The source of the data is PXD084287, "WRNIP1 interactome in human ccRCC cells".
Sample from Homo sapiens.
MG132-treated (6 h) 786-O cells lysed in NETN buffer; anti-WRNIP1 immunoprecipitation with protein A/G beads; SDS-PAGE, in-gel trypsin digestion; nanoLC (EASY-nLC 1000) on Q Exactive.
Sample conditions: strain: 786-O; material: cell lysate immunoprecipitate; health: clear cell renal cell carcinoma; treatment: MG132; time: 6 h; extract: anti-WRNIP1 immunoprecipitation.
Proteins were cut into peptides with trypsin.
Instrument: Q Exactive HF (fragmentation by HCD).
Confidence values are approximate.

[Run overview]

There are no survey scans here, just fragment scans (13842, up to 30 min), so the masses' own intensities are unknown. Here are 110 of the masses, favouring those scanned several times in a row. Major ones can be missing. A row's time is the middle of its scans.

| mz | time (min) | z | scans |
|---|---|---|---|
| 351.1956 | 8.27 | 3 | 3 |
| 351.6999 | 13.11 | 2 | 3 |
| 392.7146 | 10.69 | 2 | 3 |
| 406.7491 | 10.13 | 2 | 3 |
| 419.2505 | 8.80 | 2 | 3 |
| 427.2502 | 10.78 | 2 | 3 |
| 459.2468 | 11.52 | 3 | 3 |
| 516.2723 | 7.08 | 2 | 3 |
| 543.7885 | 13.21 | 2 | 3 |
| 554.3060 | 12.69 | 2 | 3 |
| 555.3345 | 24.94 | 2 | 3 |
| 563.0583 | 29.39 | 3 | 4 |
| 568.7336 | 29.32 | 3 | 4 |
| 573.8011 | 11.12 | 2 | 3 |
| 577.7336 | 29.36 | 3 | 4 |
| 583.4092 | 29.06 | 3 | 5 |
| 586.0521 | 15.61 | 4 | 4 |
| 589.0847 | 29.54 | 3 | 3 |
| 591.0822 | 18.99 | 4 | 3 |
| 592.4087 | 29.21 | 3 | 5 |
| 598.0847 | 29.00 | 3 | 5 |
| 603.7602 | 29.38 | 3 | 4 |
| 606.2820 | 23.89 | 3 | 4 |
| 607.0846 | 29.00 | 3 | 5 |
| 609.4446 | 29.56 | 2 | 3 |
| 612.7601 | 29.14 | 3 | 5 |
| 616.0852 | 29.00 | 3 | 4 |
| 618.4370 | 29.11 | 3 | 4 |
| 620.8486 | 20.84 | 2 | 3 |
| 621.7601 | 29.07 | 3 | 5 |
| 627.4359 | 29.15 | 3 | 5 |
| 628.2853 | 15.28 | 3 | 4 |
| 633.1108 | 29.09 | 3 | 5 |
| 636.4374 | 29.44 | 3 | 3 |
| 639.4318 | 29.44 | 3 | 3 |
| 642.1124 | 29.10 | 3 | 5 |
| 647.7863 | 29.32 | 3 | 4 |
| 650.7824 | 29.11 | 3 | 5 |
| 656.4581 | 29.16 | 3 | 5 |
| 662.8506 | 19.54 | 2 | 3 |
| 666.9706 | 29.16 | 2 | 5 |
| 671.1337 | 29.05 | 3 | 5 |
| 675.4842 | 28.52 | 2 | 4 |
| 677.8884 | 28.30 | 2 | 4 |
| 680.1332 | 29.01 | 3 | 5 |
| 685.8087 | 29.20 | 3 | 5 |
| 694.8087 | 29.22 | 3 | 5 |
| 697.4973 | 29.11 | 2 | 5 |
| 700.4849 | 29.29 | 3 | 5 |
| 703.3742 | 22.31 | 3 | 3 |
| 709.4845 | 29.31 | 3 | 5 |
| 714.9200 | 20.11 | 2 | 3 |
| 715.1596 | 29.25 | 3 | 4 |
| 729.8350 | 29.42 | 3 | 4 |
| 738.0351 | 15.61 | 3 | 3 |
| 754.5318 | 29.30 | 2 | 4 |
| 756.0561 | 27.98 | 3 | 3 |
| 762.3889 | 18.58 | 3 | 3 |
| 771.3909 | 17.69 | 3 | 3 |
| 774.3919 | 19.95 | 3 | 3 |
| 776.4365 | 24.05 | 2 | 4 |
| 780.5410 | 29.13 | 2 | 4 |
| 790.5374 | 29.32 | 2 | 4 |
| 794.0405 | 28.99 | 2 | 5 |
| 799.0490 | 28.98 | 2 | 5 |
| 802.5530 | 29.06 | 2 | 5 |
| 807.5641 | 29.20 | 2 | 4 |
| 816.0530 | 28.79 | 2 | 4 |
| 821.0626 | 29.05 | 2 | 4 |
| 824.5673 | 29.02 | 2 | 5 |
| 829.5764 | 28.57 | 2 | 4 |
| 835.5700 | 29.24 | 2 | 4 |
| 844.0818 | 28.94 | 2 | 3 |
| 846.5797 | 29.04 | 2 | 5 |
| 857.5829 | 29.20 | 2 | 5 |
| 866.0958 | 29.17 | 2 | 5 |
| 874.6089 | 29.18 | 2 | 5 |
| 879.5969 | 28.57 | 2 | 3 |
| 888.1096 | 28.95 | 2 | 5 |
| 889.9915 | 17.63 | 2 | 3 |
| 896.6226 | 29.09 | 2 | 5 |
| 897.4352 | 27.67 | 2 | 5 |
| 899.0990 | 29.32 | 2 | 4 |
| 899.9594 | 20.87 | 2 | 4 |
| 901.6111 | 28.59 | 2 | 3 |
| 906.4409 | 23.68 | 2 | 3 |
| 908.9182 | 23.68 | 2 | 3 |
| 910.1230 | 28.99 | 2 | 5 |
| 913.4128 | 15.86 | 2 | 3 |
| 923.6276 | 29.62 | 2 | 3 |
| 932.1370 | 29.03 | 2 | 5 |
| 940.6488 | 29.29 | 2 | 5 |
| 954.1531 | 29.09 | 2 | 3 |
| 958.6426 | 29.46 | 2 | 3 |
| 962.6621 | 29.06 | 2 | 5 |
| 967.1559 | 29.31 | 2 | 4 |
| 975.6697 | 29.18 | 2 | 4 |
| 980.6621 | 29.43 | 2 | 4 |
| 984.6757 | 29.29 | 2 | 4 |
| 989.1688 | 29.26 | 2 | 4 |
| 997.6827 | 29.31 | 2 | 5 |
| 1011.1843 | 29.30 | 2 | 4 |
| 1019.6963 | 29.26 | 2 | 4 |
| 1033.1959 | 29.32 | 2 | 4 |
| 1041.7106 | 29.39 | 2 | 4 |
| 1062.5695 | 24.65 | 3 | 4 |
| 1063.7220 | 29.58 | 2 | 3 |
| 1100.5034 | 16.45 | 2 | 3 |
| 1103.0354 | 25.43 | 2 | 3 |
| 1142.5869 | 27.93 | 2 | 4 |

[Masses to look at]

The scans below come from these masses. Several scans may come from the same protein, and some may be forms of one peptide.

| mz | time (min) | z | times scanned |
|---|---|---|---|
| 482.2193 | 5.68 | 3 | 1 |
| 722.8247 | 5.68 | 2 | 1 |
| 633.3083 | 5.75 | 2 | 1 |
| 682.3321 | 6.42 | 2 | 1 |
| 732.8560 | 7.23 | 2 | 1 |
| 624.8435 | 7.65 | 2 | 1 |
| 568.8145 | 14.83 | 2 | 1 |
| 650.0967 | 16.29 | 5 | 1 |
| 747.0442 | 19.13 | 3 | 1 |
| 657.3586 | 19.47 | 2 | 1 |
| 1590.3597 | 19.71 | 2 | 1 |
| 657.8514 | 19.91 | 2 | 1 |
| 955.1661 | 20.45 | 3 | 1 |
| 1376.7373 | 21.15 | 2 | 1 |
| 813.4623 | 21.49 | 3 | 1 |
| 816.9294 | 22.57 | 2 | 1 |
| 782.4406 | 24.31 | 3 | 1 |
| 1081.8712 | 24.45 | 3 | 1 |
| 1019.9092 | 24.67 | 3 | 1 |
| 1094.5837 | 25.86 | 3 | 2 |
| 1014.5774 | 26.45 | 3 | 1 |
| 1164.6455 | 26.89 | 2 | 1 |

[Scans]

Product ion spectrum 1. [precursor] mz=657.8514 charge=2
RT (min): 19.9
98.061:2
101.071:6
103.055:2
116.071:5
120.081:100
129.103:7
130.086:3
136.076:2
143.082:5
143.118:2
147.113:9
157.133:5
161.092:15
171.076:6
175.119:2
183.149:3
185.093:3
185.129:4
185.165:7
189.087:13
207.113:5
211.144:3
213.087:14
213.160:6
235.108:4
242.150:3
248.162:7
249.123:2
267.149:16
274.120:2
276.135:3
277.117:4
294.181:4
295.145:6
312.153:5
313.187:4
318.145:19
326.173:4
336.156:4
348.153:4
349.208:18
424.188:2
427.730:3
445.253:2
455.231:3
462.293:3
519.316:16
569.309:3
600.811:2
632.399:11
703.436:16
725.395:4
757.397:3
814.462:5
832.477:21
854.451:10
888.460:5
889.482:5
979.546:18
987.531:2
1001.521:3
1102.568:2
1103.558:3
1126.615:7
Sequence: TSFFQ(deam)ALGITTK
Assignment confidence: 99%
Close rivals: n/a
Protein: Large ribosomal subunit protein uL10 (RPLP0, P05388) (or a close relative)
What each peak is:
98.061:2 ?
101.071:6 ?
103.055:2 ?
116.071:5 ?
120.081:100 Imm-F
129.103:7 y1-H2O
130.086:3 y1-NH3
136.076:2 ?
143.082:5 ?
143.118:2 ?
147.113:9 y1
157.133:5 internal-AL-CO
161.092:15 a2
171.076:6 b2-H2O
175.119:2 ?
183.149:3 ?
185.093:3 ?
185.129:4 internal-AL
185.165:7 ?
189.087:13 b2
207.113:5 internal-SF-CO
211.144:3 ?
213.087:14 ?
213.160:6 ?
235.108:4 internal-SF
242.150:3 internal-ALG
248.162:7 y2
249.123:2 internal-FQ(deam)-CO
267.149:16 internal-FF-CO
274.120:2 ?
276.135:3 ?
277.117:4 internal-FQ(deam)
294.181:4 ?
295.145:6 internal-FF
312.153:5 ?
313.187:4 ?
318.145:19 b3-H2O
326.173:4 ?
336.156:4 b3
348.153:4 internal-FQ(deam)A
349.208:18 y3
424.188:2 internal-FFQ(deam)
427.730:3 ?
445.253:2 ?
455.231:3 ?
462.293:3 y4
519.316:16 y5
569.309:3 ?
600.811:2 ?
632.399:11 y6
703.436:16 y7
725.395:4 ?
757.397:3 ?
814.462:5 y8-H2O
832.477:21 y8
854.451:10 ?
888.460:5 ?
889.482:5 ?
979.546:18 y9
987.531:2 ?
1001.521:3 ?
1102.568:2 ?
1103.558:3 ?
1126.615:7 y10

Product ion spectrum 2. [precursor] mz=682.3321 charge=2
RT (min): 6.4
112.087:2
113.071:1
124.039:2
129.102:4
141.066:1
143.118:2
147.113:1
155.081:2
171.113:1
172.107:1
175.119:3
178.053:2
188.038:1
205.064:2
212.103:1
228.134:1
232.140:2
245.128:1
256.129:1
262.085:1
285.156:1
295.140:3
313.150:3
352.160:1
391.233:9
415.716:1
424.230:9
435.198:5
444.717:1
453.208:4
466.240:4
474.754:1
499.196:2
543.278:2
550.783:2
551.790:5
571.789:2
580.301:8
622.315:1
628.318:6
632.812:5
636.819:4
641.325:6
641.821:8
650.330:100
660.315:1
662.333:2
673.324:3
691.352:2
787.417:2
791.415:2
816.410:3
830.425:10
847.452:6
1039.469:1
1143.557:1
Sequence: GM(ox)GPGTPAGYGR(me)GR
Assignment confidence: 35%
Close rivals: anything else 65%
Protein: Splicing factor, proline- and glutamine-rich (SFPQ, P23246), if the peptide is right
What each peak is:
112.087:2 Imm-R-NH3
113.071:1 ?
124.039:2 ?
129.102:4 ?
141.066:1 b2-CH4SO
143.118:2 ?
147.113:1 ?
155.081:2 ?
171.113:1 ?
172.107:1 ?
175.119:3 y1
178.053:2 ?
188.038:1 ?
205.064:2 b2
212.103:1 internal-GPG
228.134:1 ?
232.140:2 y2
245.128:1 ?
256.129:1 internal-PGT
262.085:1 b3
285.156:1 ?
295.140:3 b4-CH4SO
313.150:3 internal-GPGT
352.160:1 b5-CH4SO
391.233:9 ?
415.716:1 y8-NH3^2
424.230:9 y8^2
435.198:5 ?
444.717:1 ?
453.208:4 b6-CH4SO
466.240:4 y9-NH3^2
474.754:1 y9^2
499.196:2 b6-H2O
543.278:2 y11-NH3^2
550.783:2 ?
551.790:5 y11^2
571.789:2 y12-NH3^2
580.301:8 y12^2
622.315:1 ?
628.318:6 ?
632.812:5 ?
636.819:4 ?
641.325:6 ?
641.821:8 ?
650.330:100 parent-CH4SO^2
660.315:1 ?
662.333:2 y6-NH3
673.324:3 parent-H2O^2
691.352:2 ?
787.417:2 ?
791.415:2 ?
816.410:3 ?
830.425:10 y8-NH3
847.452:6 y8
1039.469:1 ?
1143.557:1 ?

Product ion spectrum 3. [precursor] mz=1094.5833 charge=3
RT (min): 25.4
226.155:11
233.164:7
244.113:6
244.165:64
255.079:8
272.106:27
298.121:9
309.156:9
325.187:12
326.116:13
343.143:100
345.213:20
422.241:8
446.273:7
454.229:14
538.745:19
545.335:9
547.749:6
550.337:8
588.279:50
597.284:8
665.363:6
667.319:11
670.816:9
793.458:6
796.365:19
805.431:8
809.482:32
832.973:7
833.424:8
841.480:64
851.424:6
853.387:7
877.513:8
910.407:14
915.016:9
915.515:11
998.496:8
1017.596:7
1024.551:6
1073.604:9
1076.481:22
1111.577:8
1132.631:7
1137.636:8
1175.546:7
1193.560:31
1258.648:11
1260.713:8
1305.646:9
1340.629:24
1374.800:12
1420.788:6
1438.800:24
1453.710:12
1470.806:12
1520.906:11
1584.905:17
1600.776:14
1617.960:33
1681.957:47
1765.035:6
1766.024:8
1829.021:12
Sequence: C(pam)PAPNLEGGPSVFIFPPNIKDVLM(ox)ISLTPK
Assignment confidence: 60%
Close rivals: PC(pam)APNLEGGPSVFIFPPNIKDVLM(ox)ISLTPK 10%; anything else 30%
Two adjacent residues could be the other way round.
What each peak is, taking the likeliest candidate:
226.155:11 y2-H2O
233.164:7 ?
244.113:6 a2
244.165:64 y2
255.079:8 ?
272.106:27 b2
298.121:9 ?
309.156:9 internal-PPN
325.187:12 internal-PNL
326.116:13 ?
343.143:100 b3
345.213:20 y3
422.241:8 internal-PPNI
446.273:7 ?
454.229:14 internal-PNLE
538.745:19 ?
545.335:9 ?
547.749:6 ?
550.337:8 internal-PPNIK
588.279:50 ?
597.284:8 ?
665.363:6 internal-PPNIKD
667.319:11 b6
670.816:9 ?
793.458:6 ?
796.365:19 b7
805.431:8 ?
809.482:32 y15-CH4SO^2
832.973:7 y15-NH3^2
833.424:8 ?
841.480:64 y15^2
851.424:6 ?
853.387:7 b8
877.513:8 ?
910.407:14 b9
915.016:9 y16^2
915.515:11 y16^2 M+1
998.496:8 ?
1017.596:7 y9
1024.551:6 ?
1073.604:9 ?
1076.481:22 b11-H2O
1111.577:8 ?
1132.631:7 y10
1137.636:8 ?
1175.546:7 b12-H2O
1193.560:31 b12
1258.648:11 ?
1260.713:8 y11
1305.646:9 ?
1340.629:24 b13
1374.800:12 ?
1420.788:6 ?
1438.800:24 ?
1453.710:12 b14
1470.806:12 ?
1520.906:11 y14-CH4SO
1584.905:17 y14
1600.776:14 b15
1617.960:33 y15-CH4SO
1681.957:47 y15
1765.035:6 y16-CH4SO
1766.024:8 y16-CH4SO M+1
1829.021:12 y16

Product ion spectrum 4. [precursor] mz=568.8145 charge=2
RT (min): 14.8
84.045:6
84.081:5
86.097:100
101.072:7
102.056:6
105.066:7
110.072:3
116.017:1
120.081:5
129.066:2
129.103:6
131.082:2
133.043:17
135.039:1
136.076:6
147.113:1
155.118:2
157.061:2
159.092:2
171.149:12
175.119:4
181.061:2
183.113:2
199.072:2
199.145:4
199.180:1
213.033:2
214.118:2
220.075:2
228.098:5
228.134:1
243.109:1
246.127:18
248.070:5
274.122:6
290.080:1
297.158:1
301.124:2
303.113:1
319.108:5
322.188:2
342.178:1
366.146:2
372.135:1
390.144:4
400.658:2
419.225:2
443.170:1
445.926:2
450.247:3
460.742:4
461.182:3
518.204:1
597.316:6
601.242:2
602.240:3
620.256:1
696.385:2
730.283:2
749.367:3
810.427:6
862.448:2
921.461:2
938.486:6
Sequence: VVQNVFQFR
Assignment confidence: 99%
Close rivals: n/a
Protein: Dimethyladenosine transferase 1, mitochondrial (TFB1M, Q8WVM0)
What each peak is:
84.045:6 Imm-Q-NH3
84.081:5 ?
86.097:100 ?
101.072:7 Imm-Q
102.056:6 ?
105.066:7 ?
110.072:3 ?
116.017:1 ?
120.081:5 Imm-F
129.066:2 ?
129.103:6 ?
131.082:2 ?
133.043:17 ?
135.039:1 ?
136.076:6 ?
147.113:1 ?
155.118:2 ?
157.061:2 ?
159.092:2 ?
171.149:12 a2
175.119:4 y1
181.061:2 ?
183.113:2 ?
199.072:2 ?
199.145:4 b2
199.180:1 ?
213.033:2 ?
214.118:2 ?
220.075:2 ?
228.098:5 ?
228.134:1 ?
243.109:1 ?
246.127:18 ?
248.070:5 ?
274.122:6 ?
290.080:1 ?
297.158:1 ?
301.124:2 ?
303.113:1 ?
319.108:5 ?
322.188:2 y2
342.178:1 ?
366.146:2 ?
372.135:1 ?
390.144:4 ?
400.658:2 ?
419.225:2 ?
443.170:1 ?
445.926:2 ?
450.247:3 y3
460.742:4 ?
461.182:3 ?
518.204:1 ?
597.316:6 y4
601.242:2 ?
602.240:3 ?
620.256:1 ?
696.385:2 y5
730.283:2 ?
749.367:3 ?
810.427:6 y6
862.448:2 ?
921.461:2 y7-NH3
938.486:6 y7

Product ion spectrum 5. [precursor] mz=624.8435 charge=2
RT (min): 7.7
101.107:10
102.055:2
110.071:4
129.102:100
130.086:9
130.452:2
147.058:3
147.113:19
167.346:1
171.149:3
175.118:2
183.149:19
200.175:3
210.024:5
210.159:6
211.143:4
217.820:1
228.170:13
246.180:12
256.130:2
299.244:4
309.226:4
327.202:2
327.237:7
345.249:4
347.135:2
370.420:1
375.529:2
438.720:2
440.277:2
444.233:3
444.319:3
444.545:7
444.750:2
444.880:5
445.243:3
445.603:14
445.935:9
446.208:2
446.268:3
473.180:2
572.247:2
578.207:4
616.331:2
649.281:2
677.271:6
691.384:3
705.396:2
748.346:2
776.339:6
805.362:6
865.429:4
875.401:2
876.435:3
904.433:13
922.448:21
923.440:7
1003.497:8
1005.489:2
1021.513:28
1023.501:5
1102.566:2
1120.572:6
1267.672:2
Sequence: KVVGC(pam)SC(cam)VVVK
Assignment confidence: 90%
Close rivals: n/a
Protein: Small ribosomal subunit protein eS12 (RPS12, P25398)
What each peak is:
101.107:10 a1
102.055:2 ?
110.071:4 ?
129.102:100 y1-H2O
130.086:9 y1-NH3
130.452:2 ?
147.058:3 ?
147.113:19 y1
167.346:1 ?
171.149:3 ?
175.118:2 ?
183.149:19 ?
200.175:3 a2
210.024:5 ?
210.159:6 b2-H2O
211.143:4 b2-NH3
217.820:1 ?
228.170:13 b2
246.180:12 y2
256.130:2 ?
299.244:4 a3
309.226:4 b3-H2O
327.202:2 ?
327.237:7 b3
345.249:4 y3
347.135:2 internal-SC(cam)V
370.420:1 ?
375.529:2 ?
438.720:2 ?
440.277:2 ?
444.233:3 ?
444.319:3 y4
444.545:7 ?
444.750:2 ?
444.880:5 ?
445.243:3 ?
445.603:14 ?
445.935:9 ?
446.208:2 internal-SC(cam)VV
446.268:3 ?
473.180:2 ?
572.247:2 ?
578.207:4 ?
616.331:2 parent-NH3^2
649.281:2 ?
677.271:6 ?
691.384:3 y6
705.396:2 ?
748.346:2 ?
776.339:6 ?
805.362:6 b7
865.429:4 y7
875.401:2 ?
876.435:3 a8
904.433:13 b8
922.448:21 y8
923.440:7 ?
1003.497:8 b9
1005.489:2 ?
1021.513:28 y9
1023.501:5 ?
1102.566:2 b10
1120.572:6 y10
1267.672:2 ?

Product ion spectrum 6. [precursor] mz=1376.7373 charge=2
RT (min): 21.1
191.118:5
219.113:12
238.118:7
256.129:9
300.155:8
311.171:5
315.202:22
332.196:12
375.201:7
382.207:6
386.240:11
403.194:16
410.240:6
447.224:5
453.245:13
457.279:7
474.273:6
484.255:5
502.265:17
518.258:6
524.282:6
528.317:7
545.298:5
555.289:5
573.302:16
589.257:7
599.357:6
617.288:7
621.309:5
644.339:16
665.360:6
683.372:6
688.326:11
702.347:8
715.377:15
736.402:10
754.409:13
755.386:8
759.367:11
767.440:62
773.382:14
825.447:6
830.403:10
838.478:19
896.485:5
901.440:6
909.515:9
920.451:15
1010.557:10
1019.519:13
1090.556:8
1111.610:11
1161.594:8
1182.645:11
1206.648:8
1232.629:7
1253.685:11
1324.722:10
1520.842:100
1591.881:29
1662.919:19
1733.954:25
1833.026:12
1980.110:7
Sequence: AFLADPSAFVAAAPVAAATTAAPAAAAAPAK
Assignment confidence: 99%
Close rivals: n/a
Protein: Large ribosomal subunit protein uL10 (RPLP0, P05388)
What each peak is:
191.118:5 a2
219.113:12 b2
238.118:7 internal-PSA-H2O
256.129:9 internal-PSA
300.155:8 internal-LAD
311.171:5 internal-AAAP
315.202:22 y3
332.196:12 b3
375.201:7 ?
382.207:6 internal-PAAAA
386.240:11 y4
403.194:16 internal-PSAF
410.240:6 internal-PVAAA
447.224:5 internal-FLAD
453.245:13 internal-PAAAAA
457.279:7 y5
474.273:6 ?
484.255:5 ?
502.265:17 internal-PSAFV
518.258:6 b5
524.282:6 ?
528.317:7 y6
545.298:5 ?
555.289:5 ?
573.302:16 internal-PSAFVA
589.257:7 ?
599.357:6 y7
617.288:7 ?
621.309:5 ?
644.339:16 ?
665.360:6 ?
683.372:6 ?
688.326:11 ?
702.347:8 b7
715.377:15 ?
736.402:10 ?
754.409:13 ?
755.386:8 ?
759.367:11 ?
767.440:62 y9
773.382:14 b8
825.447:6 ?
830.403:10 ?
838.478:19 y10
896.485:5 ?
901.440:6 ?
909.515:9 y11
920.451:15 b9
1010.557:10 y12
1019.519:13 b10
1090.556:8 b11
1111.610:11 y13
1161.594:8 b12
1182.645:11 y14
1206.648:8 ?
1232.629:7 b13
1253.685:11 y15
1324.722:10 y16
1520.842:100 y18
1591.881:29 y19
1662.919:19 y20
1733.954:25 y21
1833.026:12 y22
1980.110:7 ?

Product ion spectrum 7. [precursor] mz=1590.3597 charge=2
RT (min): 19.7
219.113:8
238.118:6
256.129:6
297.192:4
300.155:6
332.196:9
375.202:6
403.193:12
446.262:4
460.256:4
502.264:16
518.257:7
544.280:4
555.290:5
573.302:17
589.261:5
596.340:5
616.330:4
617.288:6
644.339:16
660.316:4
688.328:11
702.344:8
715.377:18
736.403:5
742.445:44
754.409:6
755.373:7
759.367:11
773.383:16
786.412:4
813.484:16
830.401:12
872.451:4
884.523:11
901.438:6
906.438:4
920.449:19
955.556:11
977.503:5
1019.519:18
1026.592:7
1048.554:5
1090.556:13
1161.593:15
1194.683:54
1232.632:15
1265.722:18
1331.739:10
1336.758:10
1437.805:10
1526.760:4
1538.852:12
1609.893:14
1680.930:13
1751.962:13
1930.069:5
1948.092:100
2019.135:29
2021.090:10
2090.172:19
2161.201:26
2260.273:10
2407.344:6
Against scan 6, this peptide measures about 427.24 Da heavier. The peaks in common include that scan's b5, b7, b8, b9, b10, b11, b12 and b13. Shifted by that mass: that scan's y3 to 742.445 (y7 here), y4 to 813.484 (y8 here), y5 to 884.523 (y9 here), y6 to 955.556 (y10 here), y7 to 1026.592 (y11 here).
Sequence: AFLADPSAFVAAAPVAAATTAAPAAAAAPAKVEAK
Assignment confidence: 99%
Close rivals: n/a
Protein: Large ribosomal subunit protein uL10 (RPLP0, P05388)
What each peak is:
219.113:8 b2
238.118:6 internal-PSA-H2O
256.129:6 internal-PSA
297.192:4 internal-PAK
300.155:6 internal-LAD
332.196:9 b3
375.202:6 ?
403.193:12 ?
446.262:4 y4
460.256:4 ?
502.264:16 internal-PSAFV
518.257:7 b5
544.280:4 ?
555.290:5 ?
573.302:17 internal-PSAFVA
589.261:5 ?
596.340:5 internal-PAKVEA
616.330:4 ?
617.288:6 ?
644.339:16 ?
660.316:4 ?
688.328:11 ?
702.344:8 b7
715.377:18 ?
736.403:5 ?
742.445:44 y7
754.409:6 ?
755.373:7 b8-H2O
759.367:11 ?
773.383:16 b8
786.412:4 ?
813.484:16 y8
830.401:12 ?
872.451:4 ?
884.523:11 y9
901.438:6 ?
906.438:4 ?
920.449:19 b9
955.556:11 y10
977.503:5 ?
1019.519:18 b10
1026.592:7 y11
1048.554:5 ?
1090.556:13 b11
1161.593:15 b12
1194.683:54 y13
1232.632:15 b13
1265.722:18 y14
1331.739:10 y30^2
1336.758:10 y15
1437.805:10 y16
1526.760:4 ?
1538.852:12 y17
1609.893:14 y18
1680.930:13 y19
1751.962:13 y20
1930.069:5 y22-H2O
1948.092:100 y22
2019.135:29 y23
2021.090:10 ?
2090.172:19 y24
2161.201:26 y25
2260.273:10 y26
2407.344:6 y27

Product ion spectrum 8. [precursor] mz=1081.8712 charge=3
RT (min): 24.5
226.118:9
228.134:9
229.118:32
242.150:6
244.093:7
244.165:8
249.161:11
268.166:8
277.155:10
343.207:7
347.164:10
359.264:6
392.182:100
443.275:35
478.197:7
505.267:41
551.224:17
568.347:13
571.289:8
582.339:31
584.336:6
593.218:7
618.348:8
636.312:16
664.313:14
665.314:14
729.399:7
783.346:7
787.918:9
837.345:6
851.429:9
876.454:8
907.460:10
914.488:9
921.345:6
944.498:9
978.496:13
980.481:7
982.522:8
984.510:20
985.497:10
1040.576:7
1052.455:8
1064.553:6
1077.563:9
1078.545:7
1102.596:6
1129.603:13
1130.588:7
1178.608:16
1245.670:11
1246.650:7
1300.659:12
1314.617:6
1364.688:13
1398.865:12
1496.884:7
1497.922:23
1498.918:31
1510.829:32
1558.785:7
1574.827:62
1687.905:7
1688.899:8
Sequence: DLYLISQMDSDQFIPIWTVANM(ox)EEIKK
Assignment confidence: 90%
Close rivals: n/a
Protein: La-related protein 4 (LARP4, Q71RC2)
What each peak is:
226.118:9 ?
228.134:9 ?
229.118:32 b2
242.150:6 ?
244.093:7 ?
244.165:8 ?
249.161:11 ?
268.166:8 ?
277.155:10 ?
343.207:7 ?
347.164:10 ?
359.264:6 ?
392.182:100 b3
443.275:35 ?
478.197:7 internal-SDQF
505.267:41 b4
551.224:17 ?
568.347:13 ?
571.289:8 ?
582.339:31 ?
584.336:6 ?
593.218:7 ?
618.348:8 b5
636.312:16 ?
664.313:14 ?
665.314:14 ?
729.399:7 ?
783.346:7 ?
787.918:9 y13^2
837.345:6 ?
851.429:9 ?
876.454:8 ?
907.460:10 y7
914.488:9 ?
921.345:6 ?
944.498:9 ?
978.496:13 y8
980.481:7 ?
982.522:8 ?
984.510:20 ?
985.497:10 ?
1040.576:7 ?
1052.455:8 ?
1064.553:6 ?
1077.563:9 y9
1078.545:7 ?
1102.596:6 ?
1129.603:13 ?
1130.588:7 ?
1178.608:16 y10
1245.670:11 ?
1246.650:7 ?
1300.659:12 ?
1314.617:6 ?
1364.688:13 y11
1398.865:12 ?
1496.884:7 ?
1497.922:23 ?
1498.918:31 ?
1510.829:32 y13-CH4SO
1558.785:7 ?
1574.827:62 y13
1687.905:7 y14
1688.899:8 y14 M+1

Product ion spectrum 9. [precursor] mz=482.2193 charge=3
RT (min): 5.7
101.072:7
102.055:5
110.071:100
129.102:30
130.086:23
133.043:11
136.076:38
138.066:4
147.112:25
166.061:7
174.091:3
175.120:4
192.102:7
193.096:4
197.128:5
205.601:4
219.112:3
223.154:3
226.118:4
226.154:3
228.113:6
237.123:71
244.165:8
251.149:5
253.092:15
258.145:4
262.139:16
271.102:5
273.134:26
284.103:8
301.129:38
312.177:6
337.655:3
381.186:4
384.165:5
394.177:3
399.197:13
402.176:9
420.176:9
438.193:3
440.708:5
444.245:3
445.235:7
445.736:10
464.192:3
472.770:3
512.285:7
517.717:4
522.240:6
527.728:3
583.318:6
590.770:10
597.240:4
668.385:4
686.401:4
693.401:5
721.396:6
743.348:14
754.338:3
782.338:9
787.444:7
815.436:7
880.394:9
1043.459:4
Sequence: TYHYHC(cam)ALHDK
Assignment confidence: 99%
Close rivals: n/a
Protein: PHD finger protein 6 (PHF6, Q8IWS0)
What each peak is:
101.072:7 ?
102.055:5 ?
110.071:100 Imm-H
129.102:30 y1-H2O
130.086:23 y1-NH3
133.043:11 Imm-C(cam)
136.076:38 Imm-Y
138.066:4 ?
147.112:25 y1
166.061:7 ?
174.091:3 ?
175.120:4 ?
192.102:7 ?
193.096:4 ?
197.128:5 ?
205.601:4 ?
219.112:3 ?
223.154:3 internal-LH-CO
226.118:4 ?
226.154:3 ?
228.113:6 ?
237.123:71 a2
244.165:8 ?
251.149:5 internal-LH
253.092:15 internal-HD
258.145:4 ?
262.139:16 y2
271.102:5 ?
273.134:26 internal-YH-CO
284.103:8 ?
301.129:38 internal-YH
312.177:6 ?
337.655:3 ?
381.186:4 y3-H2O
384.165:5 b3-H2O
394.177:3 ?
399.197:13 y3
402.176:9 b3
420.176:9 ?
438.193:3 ?
440.708:5 y7^2
444.245:3 ?
445.235:7 ?
445.736:10 ?
464.192:3 internal-YHY
472.770:3 ?
512.285:7 y4
517.717:4 ?
522.240:6 y8^2
527.728:3 ?
583.318:6 y5
590.770:10 y9^2
597.240:4 ?
668.385:4 ?
686.401:4 ?
693.401:5 ?
721.396:6 ?
743.348:14 y6
754.338:3 ?
782.338:9 ?
787.444:7 ?
815.436:7 ?
880.394:9 ?
1043.459:4 y8

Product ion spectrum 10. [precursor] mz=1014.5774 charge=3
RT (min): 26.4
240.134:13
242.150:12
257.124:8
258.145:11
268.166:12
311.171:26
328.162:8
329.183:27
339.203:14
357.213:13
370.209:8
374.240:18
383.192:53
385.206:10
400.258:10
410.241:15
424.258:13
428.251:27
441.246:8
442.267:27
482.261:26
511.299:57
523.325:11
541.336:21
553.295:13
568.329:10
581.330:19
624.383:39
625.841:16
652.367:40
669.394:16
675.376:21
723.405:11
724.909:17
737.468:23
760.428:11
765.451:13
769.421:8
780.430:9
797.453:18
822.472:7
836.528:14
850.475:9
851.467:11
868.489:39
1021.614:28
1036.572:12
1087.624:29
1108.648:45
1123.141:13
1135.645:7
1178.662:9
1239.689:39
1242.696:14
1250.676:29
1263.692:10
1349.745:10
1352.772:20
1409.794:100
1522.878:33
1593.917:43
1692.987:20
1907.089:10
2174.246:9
Sequence: VGVTALQQAPAVDVVAIGLMSGQVIIHNIK
Assignment confidence: 98%
Close rivals: n/a
Protein: WD repeat-containing protein 36 (WDR36, Q8NI36)
What each peak is:
240.134:13 internal-APA
242.150:12 internal-LQ
257.124:8 internal-QQ
258.145:11 internal-GVT
268.166:12 internal-PAV
311.171:26 ?
328.162:8 internal-QQA
329.183:27 internal-GVTA
339.203:14 b4-H2O
357.213:13 b4
370.209:8 internal-LQQ
374.240:18 y3
383.192:53 internal-PAVD
385.206:10 internal-AVDV
400.258:10 a5
410.241:15 b5-H2O
424.258:13 ?
428.251:27 b5
441.246:8 internal-ALQQ
442.267:27 ?
482.261:26 internal-PAVDV
511.299:57 y4
523.325:11 b6-H2O
541.336:21 b6
553.295:13 ?
568.329:10 ?
581.330:19 internal-PAVDVV
624.383:39 y5
625.841:16 ?
652.367:40 b7-NH3
669.394:16 b7
675.376:21 ?
723.405:11 ?
724.909:17 ?
737.468:23 y6
760.428:11 ?
765.451:13 ?
769.421:8 ?
780.430:9 b8-NH3
797.453:18 b8
822.472:7 ?
836.528:14 y7
850.475:9 b9-H2O
851.467:11 b9-NH3
868.489:39 b9
1021.614:28 y9
1036.572:12 b11
1087.624:29 y21^2
1108.648:45 y10
1123.141:13 y22^2
1135.645:7 b12
1178.662:9 y23-NH3^2
1239.689:39 y11
1242.696:14 y24-NH3^2
1250.676:29 b13
1263.692:10 ?
1349.745:10 b14
1352.772:20 y12
1409.794:100 y13
1522.878:33 y14
1593.917:43 y15
1692.987:20 y16
1907.089:10 y18
2174.246:9 y21

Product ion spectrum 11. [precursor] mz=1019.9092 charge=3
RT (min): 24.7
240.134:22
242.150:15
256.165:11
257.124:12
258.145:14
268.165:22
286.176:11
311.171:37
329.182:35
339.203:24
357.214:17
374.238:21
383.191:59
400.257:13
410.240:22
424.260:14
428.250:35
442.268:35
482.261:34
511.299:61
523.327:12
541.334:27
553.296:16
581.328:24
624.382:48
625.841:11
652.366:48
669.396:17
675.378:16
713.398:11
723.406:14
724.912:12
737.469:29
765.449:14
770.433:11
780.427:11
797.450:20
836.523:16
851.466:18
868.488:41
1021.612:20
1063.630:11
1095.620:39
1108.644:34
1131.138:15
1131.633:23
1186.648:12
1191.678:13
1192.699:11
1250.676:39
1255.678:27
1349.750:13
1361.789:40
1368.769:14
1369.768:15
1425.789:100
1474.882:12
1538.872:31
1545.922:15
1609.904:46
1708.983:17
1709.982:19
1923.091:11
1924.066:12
Against scan 10, this peptide measures about 16.00 Da heavier. Shared peaks include scan 10's b13, b14, y3, y4, y5, y6, y9 and y10. Shifted by that mass: scan 10's y11 to 1255.678, y12 to 1368.769, y13 to 1425.789, y14 to 1538.872, y15 to 1609.904.
Sequence: VGVTALQQAPAVDVVAIGLM(ox)SGQVIIHNIK
Assignment confidence: 99%
Close rivals: n/a
Protein: WD repeat-containing protein 36 (WDR36, Q8NI36)
What each peak is:
240.134:22 internal-APA
242.150:15 internal-LQ
256.165:11 b3
257.124:12 internal-QQ
258.145:14 internal-GVT
268.165:22 internal-PAV
286.176:11 internal-TAL
311.171:37 ?
329.182:35 internal-GVTA
339.203:24 b4-H2O
357.214:17 b4
374.238:21 y3
383.191:59 internal-PAVD
400.257:13 a5
410.240:22 b5-H2O
424.260:14 ?
428.250:35 b5
442.268:35 ?
482.261:34 internal-PAVDV
511.299:61 y4
523.327:12 b6-H2O
541.334:27 b6
553.296:16 ?
581.328:24 internal-PAVDVV
624.382:48 y5
625.841:11 ?
652.366:48 b7-NH3
669.396:17 b7
675.378:16 ?
713.398:11 y13^2
723.406:14 ?
724.912:12 ?
737.469:29 y6
765.449:14 ?
770.433:11 ?
780.427:11 b8-NH3
797.450:20 b8
836.523:16 ?
851.466:18 b9-NH3
868.488:41 b9
1021.612:20 y9
1063.630:11 ?
1095.620:39 y21^2
1108.644:34 y10
1131.138:15 y22^2
1131.633:23 y22^2 M+1
1186.648:12 y23-NH3^2
1191.678:13 y11-CH4SO
1192.699:11 ?
1250.676:39 b13
1255.678:27 y11
1349.750:13 b14
1361.789:40 y13-CH4SO
1368.769:14 y12
1369.768:15 y12 M+1
1425.789:100 y13
1474.882:12 y14-CH4SO
1538.872:31 y14
1545.922:15 ?
1609.904:46 y15
1708.983:17 y16
1709.982:19 y16 M+1
1923.091:11 y18
1924.066:12 ?

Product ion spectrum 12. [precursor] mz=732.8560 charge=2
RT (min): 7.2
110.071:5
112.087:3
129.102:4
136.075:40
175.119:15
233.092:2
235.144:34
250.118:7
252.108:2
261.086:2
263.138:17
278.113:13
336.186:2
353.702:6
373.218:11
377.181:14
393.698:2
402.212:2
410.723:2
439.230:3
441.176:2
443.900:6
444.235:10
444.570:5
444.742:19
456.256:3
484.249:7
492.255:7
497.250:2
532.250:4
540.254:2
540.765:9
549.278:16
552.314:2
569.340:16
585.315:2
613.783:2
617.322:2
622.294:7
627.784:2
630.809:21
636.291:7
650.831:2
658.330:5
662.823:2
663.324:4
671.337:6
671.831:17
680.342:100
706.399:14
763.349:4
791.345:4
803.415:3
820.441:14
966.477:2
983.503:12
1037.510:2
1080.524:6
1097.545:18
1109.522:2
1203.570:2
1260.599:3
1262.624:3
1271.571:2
Sequence: unidentified

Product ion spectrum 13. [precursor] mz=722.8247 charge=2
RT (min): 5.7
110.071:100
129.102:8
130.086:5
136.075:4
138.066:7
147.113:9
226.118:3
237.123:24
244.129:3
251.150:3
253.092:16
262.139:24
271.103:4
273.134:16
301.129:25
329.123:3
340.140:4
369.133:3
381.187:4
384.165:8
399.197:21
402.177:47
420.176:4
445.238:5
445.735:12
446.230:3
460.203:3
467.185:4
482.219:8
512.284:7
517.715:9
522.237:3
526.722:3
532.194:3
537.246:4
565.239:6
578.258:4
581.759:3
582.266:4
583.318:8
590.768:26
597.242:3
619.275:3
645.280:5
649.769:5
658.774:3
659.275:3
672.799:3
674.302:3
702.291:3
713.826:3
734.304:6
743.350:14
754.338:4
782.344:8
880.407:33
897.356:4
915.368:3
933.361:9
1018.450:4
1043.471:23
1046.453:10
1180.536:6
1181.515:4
The same neutral mass as scan 9, at another charge and at about the same time. The peaks in common include scan 9's y2, y3, y4, y5, y6, y8, y8^2 and y9^2.
Sequence: TYHYHC(cam)ALHDK
Assignment confidence: 99%
Close rivals: n/a
Protein: PHD finger protein 6 (PHF6, Q8IWS0)
What each peak is:
110.071:100 Imm-H
129.102:8 y1-H2O
130.086:5 y1-NH3
136.075:4 Imm-Y
138.066:7 ?
147.113:9 y1
226.118:3 ?
237.123:24 a2
244.129:3 y2-H2O
251.150:3 internal-LH
253.092:16 internal-HD
262.139:24 y2
271.103:4 ?
273.134:16 internal-YH-CO
301.129:25 internal-YH
329.123:3 ?
340.140:4 ?
369.133:3 internal-HC(cam)A
381.187:4 y3-H2O
384.165:8 b3-H2O
399.197:21 y3
402.177:47 b3
420.176:4 ?
445.238:5 ?
445.735:12 ?
446.230:3 ?
460.203:3 ?
467.185:4 b7^2
482.219:8 internal-HC(cam)AL
512.284:7 y4
517.715:9 ?
522.237:3 y8^2
526.722:3 ?
532.194:3 internal-YHC(cam)A
537.246:4 a4
565.239:6 b4
578.258:4 ?
581.759:3 y9-H2O^2
582.266:4 y9-H2O^2 M+1
583.318:8 y5
590.768:26 y9^2
597.242:3 ?
619.275:3 ?
645.280:5 ?
649.769:5 b10^2
658.774:3 ?
659.275:3 ?
672.799:3 ?
674.302:3 a5
702.291:3 b5
713.826:3 parent-H2O^2
734.304:6 ?
743.350:14 y6
754.338:4 ?
782.344:8 ?
880.407:33 y7
897.356:4 ?
915.368:3 ?
933.361:9 b7
1018.450:4 a8
1043.471:23 y8
1046.453:10 b8
1180.536:6 y9
1181.515:4 ?

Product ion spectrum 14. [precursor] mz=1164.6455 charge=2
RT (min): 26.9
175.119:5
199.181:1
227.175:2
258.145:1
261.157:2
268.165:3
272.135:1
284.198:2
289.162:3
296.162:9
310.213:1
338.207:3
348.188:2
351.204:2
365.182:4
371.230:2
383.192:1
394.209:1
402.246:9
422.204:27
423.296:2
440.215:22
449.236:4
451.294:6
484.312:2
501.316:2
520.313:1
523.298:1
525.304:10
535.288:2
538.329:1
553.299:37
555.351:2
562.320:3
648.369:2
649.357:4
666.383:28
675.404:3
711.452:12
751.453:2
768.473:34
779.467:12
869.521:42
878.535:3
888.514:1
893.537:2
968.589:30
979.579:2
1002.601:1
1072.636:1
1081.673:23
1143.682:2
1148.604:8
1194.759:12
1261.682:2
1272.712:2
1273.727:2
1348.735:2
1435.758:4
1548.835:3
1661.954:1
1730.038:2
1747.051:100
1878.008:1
Sequence: (pyro)-QIIISEIISSLPSIVNDKYGR
Assignment confidence: 90%
Close rivals: n/a
Protein: Pumilio homolog 3 (PUM3, Q15397)
What each peak is:
175.119:5 y1
199.181:1 ?
227.175:2 ?
258.145:1 ?
261.157:2 ?
268.165:3 ?
272.135:1 ?
284.198:2 ?
289.162:3 ?
296.162:9 ?
310.213:1 a3
338.207:3 b3
348.188:2 ?
351.204:2 ?
365.182:4 ?
371.230:2 ?
383.192:1 ?
394.209:1 ?
402.246:9 ?
422.204:27 ?
423.296:2 a4
440.215:22 ?
449.236:4 ?
451.294:6 b4
484.312:2 ?
501.316:2 ?
520.313:1 b5-H2O
523.298:1 y4
525.304:10 ?
535.288:2 ?
538.329:1 b5
553.299:37 ?
555.351:2 ?
562.320:3 ?
648.369:2 ?
649.357:4 b6-H2O
666.383:28 ?
675.404:3 ?
711.452:12 ?
751.453:2 ?
768.473:34 ?
779.467:12 ?
869.521:42 ?
878.535:3 ?
888.514:1 ?
893.537:2 b8
968.589:30 ?
979.579:2 ?
1002.601:1 ?
1072.636:1 ?
1081.673:23 ?
1143.682:2 ?
1148.604:8 y10
1194.759:12 ?
1261.682:2 y11
1272.712:2 ?
1273.727:2 ?
1348.735:2 y12
1435.758:4 y13
1548.835:3 y14
1661.954:1 y15
1730.038:2 ?
1747.051:100 ?
1878.008:1 y17

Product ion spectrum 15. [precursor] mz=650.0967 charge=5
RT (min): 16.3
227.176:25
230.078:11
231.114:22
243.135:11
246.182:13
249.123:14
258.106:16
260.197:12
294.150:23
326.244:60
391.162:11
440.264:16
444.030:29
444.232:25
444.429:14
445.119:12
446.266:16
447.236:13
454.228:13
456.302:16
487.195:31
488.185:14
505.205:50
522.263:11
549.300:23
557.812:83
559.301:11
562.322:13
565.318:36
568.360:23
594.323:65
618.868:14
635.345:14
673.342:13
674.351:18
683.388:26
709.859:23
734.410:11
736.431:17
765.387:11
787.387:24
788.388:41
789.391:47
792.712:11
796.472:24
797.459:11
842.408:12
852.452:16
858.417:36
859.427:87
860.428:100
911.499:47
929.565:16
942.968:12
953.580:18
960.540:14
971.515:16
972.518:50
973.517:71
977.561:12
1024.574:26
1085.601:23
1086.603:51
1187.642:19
Sequence: QFDNYGEEFTMHDTIGC(pam)YLDIDKGHVK
Assignment confidence: 40%
Close rivals: anything else 60%
Protein: ATP-dependent RNA helicase DDX1 (DDX1, Q92499), if the peptide is right
What each peak is:
227.176:25 ?
230.078:11 ?
231.114:22 ?
243.135:11 ?
246.182:13 y2
249.123:14 ?
258.106:16 ?
260.197:12 ?
294.150:23 ?
326.244:60 ?
391.162:11 b3
440.264:16 y4
444.030:29 ?
444.232:25 ?
444.429:14 ?
445.119:12 ?
446.266:16 ?
447.236:13 ?
454.228:13 ?
456.302:16 ?
487.195:31 b4-H2O
488.185:14 b4-NH3
505.205:50 b4
522.263:11 ?
549.300:23 ?
557.812:83 ?
559.301:11 ?
562.322:13 ?
565.318:36 ?
568.360:23 y5
594.323:65 y10^2
618.868:14 ?
635.345:14 ?
673.342:13 ?
674.351:18 ?
683.388:26 y6
709.859:23 y12^2
734.410:11 ?
736.431:17 ?
765.387:11 ?
787.387:24 ?
788.388:41 ?
789.391:47 ?
792.712:11 ?
796.472:24 y7
797.459:11 ?
842.408:12 ?
852.452:16 ?
858.417:36 ?
859.427:87 ?
860.428:100 ?
911.499:47 y8
929.565:16 ?
942.968:12 y16^2
953.580:18 ?
960.540:14 ?
971.515:16 ?
972.518:50 ?
973.517:71 ?
977.561:12 ?
1024.574:26 y9
1085.601:23 ?
1086.603:51 ?
1187.642:19 y10

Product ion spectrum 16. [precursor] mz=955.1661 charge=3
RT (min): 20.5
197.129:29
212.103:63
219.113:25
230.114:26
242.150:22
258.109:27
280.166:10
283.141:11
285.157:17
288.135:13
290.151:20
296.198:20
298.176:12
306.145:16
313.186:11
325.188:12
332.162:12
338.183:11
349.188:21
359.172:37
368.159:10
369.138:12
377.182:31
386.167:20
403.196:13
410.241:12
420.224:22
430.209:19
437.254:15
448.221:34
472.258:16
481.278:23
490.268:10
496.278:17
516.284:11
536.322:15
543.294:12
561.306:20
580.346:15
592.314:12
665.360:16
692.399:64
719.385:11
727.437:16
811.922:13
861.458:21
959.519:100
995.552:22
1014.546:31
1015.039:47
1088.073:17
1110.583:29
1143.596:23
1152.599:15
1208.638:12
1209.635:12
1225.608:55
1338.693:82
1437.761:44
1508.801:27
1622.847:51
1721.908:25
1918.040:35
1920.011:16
Sequence: ASAFALQEQPVVNAVIDDTTKEVVYR
Assignment confidence: 99%
Close rivals: n/a
Protein: Dihydrolipoyllysine-residue succinyltransferase component of 2-oxoglutarate dehydrogenase complex, mitochondrial (DLST, P36957)
What each peak is:
197.129:29 internal-PV
212.103:63 b3-H2O
219.113:25 internal-AF
230.114:26 b3
242.150:22 internal-LQ
258.109:27 internal-QE
280.166:10 ?
283.141:11 ?
285.157:17 internal-VNA
288.135:13 internal-SAF-H2O
290.151:20 internal-AFA
296.198:20 internal-PVV
298.176:12 ?
306.145:16 internal-SAF
313.186:11 internal-ALQ
325.188:12 internal-QPV
332.162:12 ?
338.183:11 y2
349.188:21 a4
359.172:37 b4-H2O
368.159:10 internal-QEQ-H2O
369.138:12 ?
377.182:31 b4
386.167:20 internal-QEQ
403.196:13 ?
410.241:12 internal-PVVN
420.224:22 y3-NH3
430.209:19 b5-H2O
437.254:15 y3
448.221:34 b5
472.258:16 ?
481.278:23 internal-PVVNA
490.268:10 ?
496.278:17 ?
516.284:11 ?
536.322:15 y4
543.294:12 b6-H2O
561.306:20 b6
580.346:15 internal-PVVNAV
592.314:12 ?
665.360:16 y5
692.399:64 ?
719.385:11 y12^2
727.437:16 ?
811.922:13 y14^2
861.458:21 y15^2
959.519:100 y17^2
995.552:22 y8
1014.546:31 y18-H2O^2
1015.039:47 y18-NH3^2
1088.073:17 y19^2
1110.583:29 y9
1143.596:23 y20-NH3^2
1152.599:15 ?
1208.638:12 y21^2
1209.635:12 ?
1225.608:55 y10
1338.693:82 y11
1437.761:44 y12
1508.801:27 y13
1622.847:51 y14
1721.908:25 y15
1918.040:35 y17
1920.011:16 ?

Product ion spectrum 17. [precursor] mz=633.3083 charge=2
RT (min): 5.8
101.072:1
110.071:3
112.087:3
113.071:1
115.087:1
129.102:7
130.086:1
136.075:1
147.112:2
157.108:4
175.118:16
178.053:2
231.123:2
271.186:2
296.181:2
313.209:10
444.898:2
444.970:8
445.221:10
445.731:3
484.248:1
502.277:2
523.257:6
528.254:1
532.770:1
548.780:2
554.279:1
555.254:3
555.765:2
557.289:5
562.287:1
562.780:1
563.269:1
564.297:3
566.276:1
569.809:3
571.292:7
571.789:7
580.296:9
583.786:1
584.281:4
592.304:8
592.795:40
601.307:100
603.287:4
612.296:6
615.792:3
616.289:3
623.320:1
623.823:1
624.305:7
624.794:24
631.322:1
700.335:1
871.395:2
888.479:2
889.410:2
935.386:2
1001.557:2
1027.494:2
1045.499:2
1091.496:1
Sequence: RREEEM(ox)MIR
Assignment confidence: 60%
Close rivals: RREEEMM(ox)IR 35%
Too few site-determining ions to place the modification firmly.
Protein: Splicing factor, proline- and glutamine-rich (SFPQ, P23246)
What each peak is, taking the likeliest candidate:
101.072:1 ?
110.071:3 ?
112.087:3 Imm-R-NH3
113.071:1 ?
115.087:1 ?
129.102:7 ?
130.086:1 ?
136.075:1 ?
147.112:2 ?
157.108:4 y1-H2O
175.118:16 y1
178.053:2 ?
231.123:2 ?
271.186:2 ?
296.181:2 b2-NH3
313.209:10 b2
444.898:2 ?
444.970:8 ?
445.221:10 ?
445.731:3 ?
484.248:1 ?
502.277:2 y4-CH4SO
523.257:6 y8-CH4SO^2
528.254:1 ?
532.770:1 ?
548.780:2 ?
554.279:1 ?
555.254:3 y8^2
555.765:2 ?
557.289:5 ?
562.287:1 ?
562.780:1 ?
563.269:1 ?
564.297:3 ?
566.276:1 y4
569.809:3 ?
571.292:7 b4
571.789:7 ?
580.296:9 ?
583.786:1 ?
584.281:4 ?
592.304:8 ?
592.795:40 ?
601.307:100 parent-CH4SO^2
603.287:4 ?
612.296:6 ?
615.792:3 ?
616.289:3 ?
623.320:1 ?
623.823:1 ?
624.305:7 parent-H2O^2
624.794:24 parent-NH3^2
631.322:1 y5-CH4SO
700.335:1 b5
871.395:2 ?
888.479:2 ?
889.410:2 y7-CH4SO
935.386:2 y7-H2O
1001.557:2 ?
1027.494:2 b8-CH4SO
1045.499:2 y8-CH4SO
1091.496:1 b8

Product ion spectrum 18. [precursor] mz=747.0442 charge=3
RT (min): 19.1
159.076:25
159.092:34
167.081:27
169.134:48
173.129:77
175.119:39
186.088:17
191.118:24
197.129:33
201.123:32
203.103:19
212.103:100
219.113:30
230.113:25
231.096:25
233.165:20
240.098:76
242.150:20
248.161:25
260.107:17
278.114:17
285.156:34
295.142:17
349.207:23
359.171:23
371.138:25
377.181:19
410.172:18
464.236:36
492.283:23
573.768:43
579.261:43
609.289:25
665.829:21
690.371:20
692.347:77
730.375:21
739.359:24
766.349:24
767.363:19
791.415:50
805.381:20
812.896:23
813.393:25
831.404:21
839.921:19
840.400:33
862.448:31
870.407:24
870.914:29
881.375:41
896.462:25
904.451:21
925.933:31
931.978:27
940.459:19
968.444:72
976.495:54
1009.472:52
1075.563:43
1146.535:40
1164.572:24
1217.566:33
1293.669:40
Against scan 16, the neutral mass is about 624.37 Da lighter. The peaks in common include that scan's b3 and b4. Shifted by that mass, divided by the ion's charge: that scan's y21^2 to 896.462 (y16^2 here).
Sequence: ASAFALQEQPVVNAVIDDTTK, carrying a sodium ion in place of a proton (+21.982 Da) at an undetermined site
Assignment confidence: 90%
Close rivals: n/a
Protein: Dihydrolipoyllysine-residue succinyltransferase component of 2-oxoglutarate dehydrogenase complex, mitochondrial (DLST, P36957)
What each peak is:
159.076:25 b2
159.092:34 ?
167.081:27 ?
169.134:48 internal-PV-CO
173.129:77 ?
175.119:39 ?
186.088:17 internal-NA
191.118:24 internal-AF-CO
197.129:33 internal-PV
201.123:32 ?
203.103:19 internal-TT
212.103:100 b3-H2O
219.113:30 internal-AF
230.113:25 b3
231.096:25 ?
233.165:20 ?
240.098:76 ?
242.150:20 internal-LQ
248.161:25 y2
260.107:17 ?
278.114:17 ?
285.156:34 internal-VNA
295.142:17 ?
349.207:23 y3
359.171:23 b4-H2O
371.138:25 ?
377.181:19 b4
410.172:18 ?
464.236:36 y4
492.283:23 ?
573.768:43 ?
579.261:43 y5
609.289:25 ?
665.829:21 ?
690.371:20 ?
692.347:77 y6
730.375:21 ?
739.359:24 ?
766.349:24 ?
767.363:19 y14-NH3^2
791.415:50 y7
805.381:20 ?
812.896:23 ?
813.393:25 ?
831.404:21 y15-NH3^2
839.921:19 y15^2
840.400:33 ?
862.448:31 y8
870.407:24 ?
870.914:29 ?
881.375:41 ?
896.462:25 y16^2
904.451:21 ?
925.933:31 ?
931.978:27 y17^2
940.459:19 ?
968.444:72 b9
976.495:54 y9
1009.472:52 ?
1075.563:43 y10
1146.535:40 ?
1164.572:24 b11
1217.566:33 ?
1293.669:40 ?

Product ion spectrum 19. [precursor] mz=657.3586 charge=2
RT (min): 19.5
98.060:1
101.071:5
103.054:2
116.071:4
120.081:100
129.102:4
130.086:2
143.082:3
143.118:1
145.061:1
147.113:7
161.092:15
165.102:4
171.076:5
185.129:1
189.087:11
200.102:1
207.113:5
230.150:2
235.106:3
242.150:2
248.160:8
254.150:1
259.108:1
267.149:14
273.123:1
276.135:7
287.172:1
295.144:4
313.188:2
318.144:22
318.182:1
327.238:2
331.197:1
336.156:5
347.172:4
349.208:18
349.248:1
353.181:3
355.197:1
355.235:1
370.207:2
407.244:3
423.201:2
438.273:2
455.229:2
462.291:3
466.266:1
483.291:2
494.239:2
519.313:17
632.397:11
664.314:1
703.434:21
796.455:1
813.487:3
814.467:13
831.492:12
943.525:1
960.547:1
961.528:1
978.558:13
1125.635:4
Relative to scan 1, this peptide measures about 0.99 Da lighter. Shared peaks include scan 1's b3, y1, y2, y3, y4, y5, y6 and y7. Moved by the same mass: that scan's y8 to 831.492, y9 to 978.558, y10 to 1125.635.
Sequence: TSFFQALGITTK
Assignment confidence: 99%
Close rivals: n/a
Protein: Large ribosomal subunit protein uL10 (RPLP0, P05388) (or a close relative)
What each peak is:
98.060:1 ?
101.071:5 Imm-Q
103.054:2 ?
116.071:4 ?
120.081:100 Imm-F
129.102:4 y1-H2O
130.086:2 y1-NH3
143.082:3 ?
143.118:1 ?
145.061:1 ?
147.113:7 y1
161.092:15 a2
165.102:4 ?
171.076:5 b2-H2O
185.129:1 internal-AL
189.087:11 b2
200.102:1 internal-QA
207.113:5 internal-SF-CO
230.150:2 y2-H2O
235.106:3 internal-SF
242.150:2 internal-ALG
248.160:8 y2
254.150:1 ?
259.108:1 ?
267.149:14 internal-FF-CO
273.123:1 ?
276.135:7 internal-FQ
287.172:1 ?
295.144:4 internal-FF
313.188:2 internal-QAL
318.144:22 b3-H2O
318.182:1 ?
327.238:2 ?
331.197:1 y3-H2O
336.156:5 b3
347.172:4 internal-FQA
349.208:18 y3
349.248:1 ?
353.181:3 ?
355.197:1 ?
355.235:1 internal-ALGI
370.207:2 internal-QALG
407.244:3 y8-H2O^2
423.201:2 internal-FFQ
438.273:2 ?
455.229:2 ?
462.291:3 y4
466.266:1 ?
483.291:2 ?
494.239:2 internal-FFQA
519.313:17 y5
632.397:11 y6
664.314:1 b6-H2O
703.434:21 y7
796.455:1 ?
813.487:3 y8-H2O
814.467:13 y8-NH3
831.492:12 y8
943.525:1 ?
960.547:1 y9-H2O
961.528:1 y9-NH3
978.558:13 y9
1125.635:4 y10

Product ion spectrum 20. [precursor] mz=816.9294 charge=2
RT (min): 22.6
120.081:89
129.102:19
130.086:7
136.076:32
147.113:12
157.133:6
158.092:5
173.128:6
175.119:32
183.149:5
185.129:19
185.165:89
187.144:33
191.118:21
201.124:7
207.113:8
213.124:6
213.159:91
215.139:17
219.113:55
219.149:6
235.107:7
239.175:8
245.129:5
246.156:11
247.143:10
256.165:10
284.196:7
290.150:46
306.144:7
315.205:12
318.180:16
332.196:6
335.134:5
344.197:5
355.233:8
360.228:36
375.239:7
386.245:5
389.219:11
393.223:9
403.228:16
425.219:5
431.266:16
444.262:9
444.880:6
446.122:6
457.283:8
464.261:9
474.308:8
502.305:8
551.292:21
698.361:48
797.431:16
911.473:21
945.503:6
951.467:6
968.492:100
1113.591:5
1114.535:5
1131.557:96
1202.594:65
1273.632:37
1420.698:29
Sequence: LVFAAYGNVFSAFAR
Assignment confidence: 99%
Close rivals: n/a
Protein: WD repeat-containing protein 36 (WDR36, Q8NI36)
What each peak is:
120.081:89 Imm-F
129.102:19 ?
130.086:7 ?
136.076:32 Imm-Y
147.113:12 ?
157.133:6 ?
158.092:5 y1-NH3
173.128:6 ?
175.119:32 y1
183.149:5 ?
185.129:19 ?
185.165:89 a2
187.144:33 ?
191.118:21 internal-FA-CO
201.124:7 ?
207.113:8 internal-AY-CO
213.124:6 ?
213.159:91 b2
215.139:17 ?
219.113:55 internal-FA
219.149:6 internal-VF-CO
235.107:7 internal-AY
239.175:8 ?
245.129:5 ?
246.156:11 y2
247.143:10 internal-VF
256.165:10 ?
284.196:7 ?
290.150:46 internal-FAA
306.144:7 internal-AAY
315.205:12 ?
318.180:16 internal-VFA
332.196:6 ?
335.134:5 internal-YGN
344.197:5 ?
355.233:8 ?
360.228:36 b3
375.239:7 ?
386.245:5 ?
389.219:11 internal-VFAA
393.223:9 y3
403.228:16 ?
425.219:5 ?
431.266:16 b4
444.262:9 ?
444.880:6 ?
446.122:6 ?
457.283:8 ?
464.261:9 y4
474.308:8 a5
502.305:8 b5
551.292:21 y5
698.361:48 y6
797.431:16 y7
911.473:21 y8
945.503:6 ?
951.467:6 y9-NH3
968.492:100 y9
1113.591:5 ?
1114.535:5 y10-NH3
1131.557:96 y10
1202.594:65 y11
1273.632:37 y12
1420.698:29 y13

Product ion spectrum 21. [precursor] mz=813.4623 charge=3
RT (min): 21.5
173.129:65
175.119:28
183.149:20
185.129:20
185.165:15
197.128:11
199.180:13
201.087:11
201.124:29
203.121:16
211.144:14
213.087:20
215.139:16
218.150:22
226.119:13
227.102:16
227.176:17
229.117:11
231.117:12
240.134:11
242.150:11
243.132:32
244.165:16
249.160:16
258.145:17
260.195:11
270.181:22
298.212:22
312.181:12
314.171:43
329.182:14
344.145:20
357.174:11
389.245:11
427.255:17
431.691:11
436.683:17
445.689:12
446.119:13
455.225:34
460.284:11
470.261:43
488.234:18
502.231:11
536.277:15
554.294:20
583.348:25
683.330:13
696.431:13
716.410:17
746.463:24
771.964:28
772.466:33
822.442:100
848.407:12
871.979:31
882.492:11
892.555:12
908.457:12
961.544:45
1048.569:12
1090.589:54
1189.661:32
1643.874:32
Sequence: GVIEALLVPDGGKVEGGTPLFTLR
Assignment confidence: 99%
Close rivals: n/a
Protein: Dihydrolipoyllysine-residue succinyltransferase component of 2-oxoglutarate dehydrogenase complex, mitochondrial (DLST, P36957)
What each peak is:
173.129:65 ?
175.119:28 y1
183.149:20 ?
185.129:20 ?
185.165:15 ?
197.128:11 ?
199.180:13 ?
201.087:11 ?
201.124:29 ?
203.121:16 ?
211.144:14 ?
213.087:20 ?
215.139:16 ?
218.150:22 ?
226.119:13 ?
227.102:16 ?
227.176:17 ?
229.117:11 ?
231.117:12 ?
240.134:11 ?
242.150:11 ?
243.132:32 ?
244.165:16 ?
249.160:16 ?
258.145:17 ?
260.195:11 ?
270.181:22 b3
298.212:22 internal-ALL
312.181:12 ?
314.171:43 internal-IEA
329.182:14 ?
344.145:20 ?
357.174:11 ?
389.245:11 ?
427.255:17 internal-IEAL
431.691:11 ?
436.683:17 ?
445.689:12 ?
446.119:13 ?
455.225:34 internal-PDGGK
460.284:11 ?
470.261:43 b5
488.234:18 ?
502.231:11 ?
536.277:15 ?
554.294:20 internal-PDGGKV
583.348:25 b6
683.330:13 ?
696.431:13 b7
716.410:17 y14^2
746.463:24 y6
771.964:28 ?
772.466:33 ?
822.442:100 y16^2
848.407:12 ?
871.979:31 y17^2
882.492:11 ?
892.555:12 b9
908.457:12 ?
961.544:45 y9
1048.569:12 ?
1090.589:54 y10
1189.661:32 y11
1643.874:32 y16

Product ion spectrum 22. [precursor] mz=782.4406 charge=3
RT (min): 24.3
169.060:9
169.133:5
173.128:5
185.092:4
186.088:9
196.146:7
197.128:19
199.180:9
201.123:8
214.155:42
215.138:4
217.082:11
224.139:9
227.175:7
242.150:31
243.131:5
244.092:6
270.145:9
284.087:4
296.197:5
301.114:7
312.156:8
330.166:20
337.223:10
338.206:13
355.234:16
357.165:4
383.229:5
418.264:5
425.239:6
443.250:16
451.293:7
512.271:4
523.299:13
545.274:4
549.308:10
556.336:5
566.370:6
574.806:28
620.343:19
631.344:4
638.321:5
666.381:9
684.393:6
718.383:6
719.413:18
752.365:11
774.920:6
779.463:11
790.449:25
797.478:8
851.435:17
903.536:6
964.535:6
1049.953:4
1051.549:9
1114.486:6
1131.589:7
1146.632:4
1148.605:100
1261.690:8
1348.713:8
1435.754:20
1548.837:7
Compared with scan 14, the neutral mass is about 17.02 Da heavier. The peaks in common include that scan's y4, y10, y11, y12, y13 and y14. Shifted by that mass: scan 14's b3 to 355.234.
Sequence: QIIISEIISSLPSIVNDKYGR
Assignment confidence: 99%
Close rivals: n/a
Protein: Pumilio homolog 3 (PUM3, Q15397)
What each peak is:
169.060:9 ?
169.133:5 ?
173.128:5 internal-IS-CO
185.092:4 internal-PS
186.088:9 ?
196.146:7 ?
197.128:19 ?
199.180:9 internal-II-CO
201.123:8 internal-IS
214.155:42 a2
215.138:4 ?
217.082:11 internal-SE
224.139:9 b2-H2O
227.175:7 internal-II
242.150:31 b2
243.131:5 ?
244.092:6 ?
270.145:9 ?
284.087:4 ?
296.197:5 ?
301.114:7 ?
312.156:8 internal-ISE-H2O
330.166:20 internal-ISE
337.223:10 b3-H2O
338.206:13 b3-NH3
355.234:16 b3
357.165:4 ?
383.229:5 ?
418.264:5 ?
425.239:6 ?
443.250:16 internal-IISE
451.293:7 b4-NH3
512.271:4 ?
523.299:13 y4
545.274:4 ?
549.308:10 ?
556.336:5 ?
566.370:6 ?
574.806:28 y10^2
620.343:19 ?
631.344:4 y11^2
638.321:5 y5
666.381:9 b6-H2O
684.393:6 b6
718.383:6 y13^2
719.413:18 ?
752.365:11 y6
774.920:6 y14^2
779.463:11 b7-H2O
790.449:25 ?
797.478:8 b7
851.435:17 y7
903.536:6 ?
964.535:6 ?
1049.953:4 ?
1051.549:9 y9
1114.486:6 ?
1131.589:7 y10-NH3
1146.632:4 ?
1148.605:100 y10
1261.690:8 y11
1348.713:8 y12
1435.754:20 y13
1548.837:7 y14

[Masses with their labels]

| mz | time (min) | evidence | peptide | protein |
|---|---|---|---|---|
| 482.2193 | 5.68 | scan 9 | TYHYHC(cam)ALHDK | PHF6 |
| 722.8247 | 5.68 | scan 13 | TYHYHC(cam)ALHDK | PHF6 |
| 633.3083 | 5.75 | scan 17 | RREEEM(ox)MIR (site uncertain) | SFPQ |
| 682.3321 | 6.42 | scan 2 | GM(ox)GPGTPAGYGR(me)GR (only a guess) | SFPQ, if the peptide is right |
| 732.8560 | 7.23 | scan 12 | no label | - |
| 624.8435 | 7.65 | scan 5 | KVVGC(pam)SC(cam)VVVK | RPS12 |
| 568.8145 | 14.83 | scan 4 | VVQNVFQFR | TFB1M |
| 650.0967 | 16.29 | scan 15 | QFDNYGEEFTMHDTIGC(pam)YLDIDKGHVK (only a guess) | DDX1, if the peptide is right |
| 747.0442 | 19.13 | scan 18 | ASAFALQEQPVVNAVIDDTTK + a sodium ion in place of a proton (+21.982 Da) (site open) | DLST |
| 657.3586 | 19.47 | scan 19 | TSFFQALGITTK | RPLP0 (or a close relative) |
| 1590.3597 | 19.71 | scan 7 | AFLADPSAFVAAAPVAAATTAAPAAAAAPAKVEAK | RPLP0 |
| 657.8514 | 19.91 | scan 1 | TSFFQ(deam)ALGITTK | RPLP0 (or a close relative) |
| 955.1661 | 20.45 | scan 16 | ASAFALQEQPVVNAVIDDTTKEVVYR | DLST |
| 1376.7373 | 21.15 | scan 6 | AFLADPSAFVAAAPVAAATTAAPAAAAAPAK | RPLP0 |
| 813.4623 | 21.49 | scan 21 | GVIEALLVPDGGKVEGGTPLFTLR | DLST |
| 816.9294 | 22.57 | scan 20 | LVFAAYGNVFSAFAR | WDR36 |
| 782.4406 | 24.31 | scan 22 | QIIISEIISSLPSIVNDKYGR | PUM3 |
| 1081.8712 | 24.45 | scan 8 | DLYLISQMDSDQFIPIWTVANM(ox)EEIKK | LARP4 |
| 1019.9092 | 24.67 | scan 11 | VGVTALQQAPAVDVVAIGLM(ox)SGQVIIHNIK | WDR36 |
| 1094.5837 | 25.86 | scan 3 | C(pam)PAPNLEGGPSVFIFPPNIKDVLM(ox)ISLTPK (uncertain) | - |
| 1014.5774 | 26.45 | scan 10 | VGVTALQQAPAVDVVAIGLMSGQVIIHNIK | WDR36 |
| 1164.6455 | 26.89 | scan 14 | (pyro)-QIIISEIISSLPSIVNDKYGR | PUM3 |

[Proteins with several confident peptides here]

- Scans 1, 6, 7 and 19: 3 peptides of Large ribosomal subunit protein uL10 (RPLP0, P05388). These scans cover residues 135-146 and 267-301 of its 317 residues. 1 of the peptides could also come from a close relative.
- Scans 10, 11 and 20: 2 peptides of WD repeat-containing protein 36 (WDR36, Q8NI36). These scans cover residues 80-94 and 192-221 of its 895 residues.
- Scans 16, 18 and 21: 3 peptides of Dihydrolipoyllysine-residue succinyltransferase component of 2-oxoglutarate dehydrogenase complex, mitochondrial (DLST, P36957). These scans cover residues 121-144 and 287-312 of its 453 residues.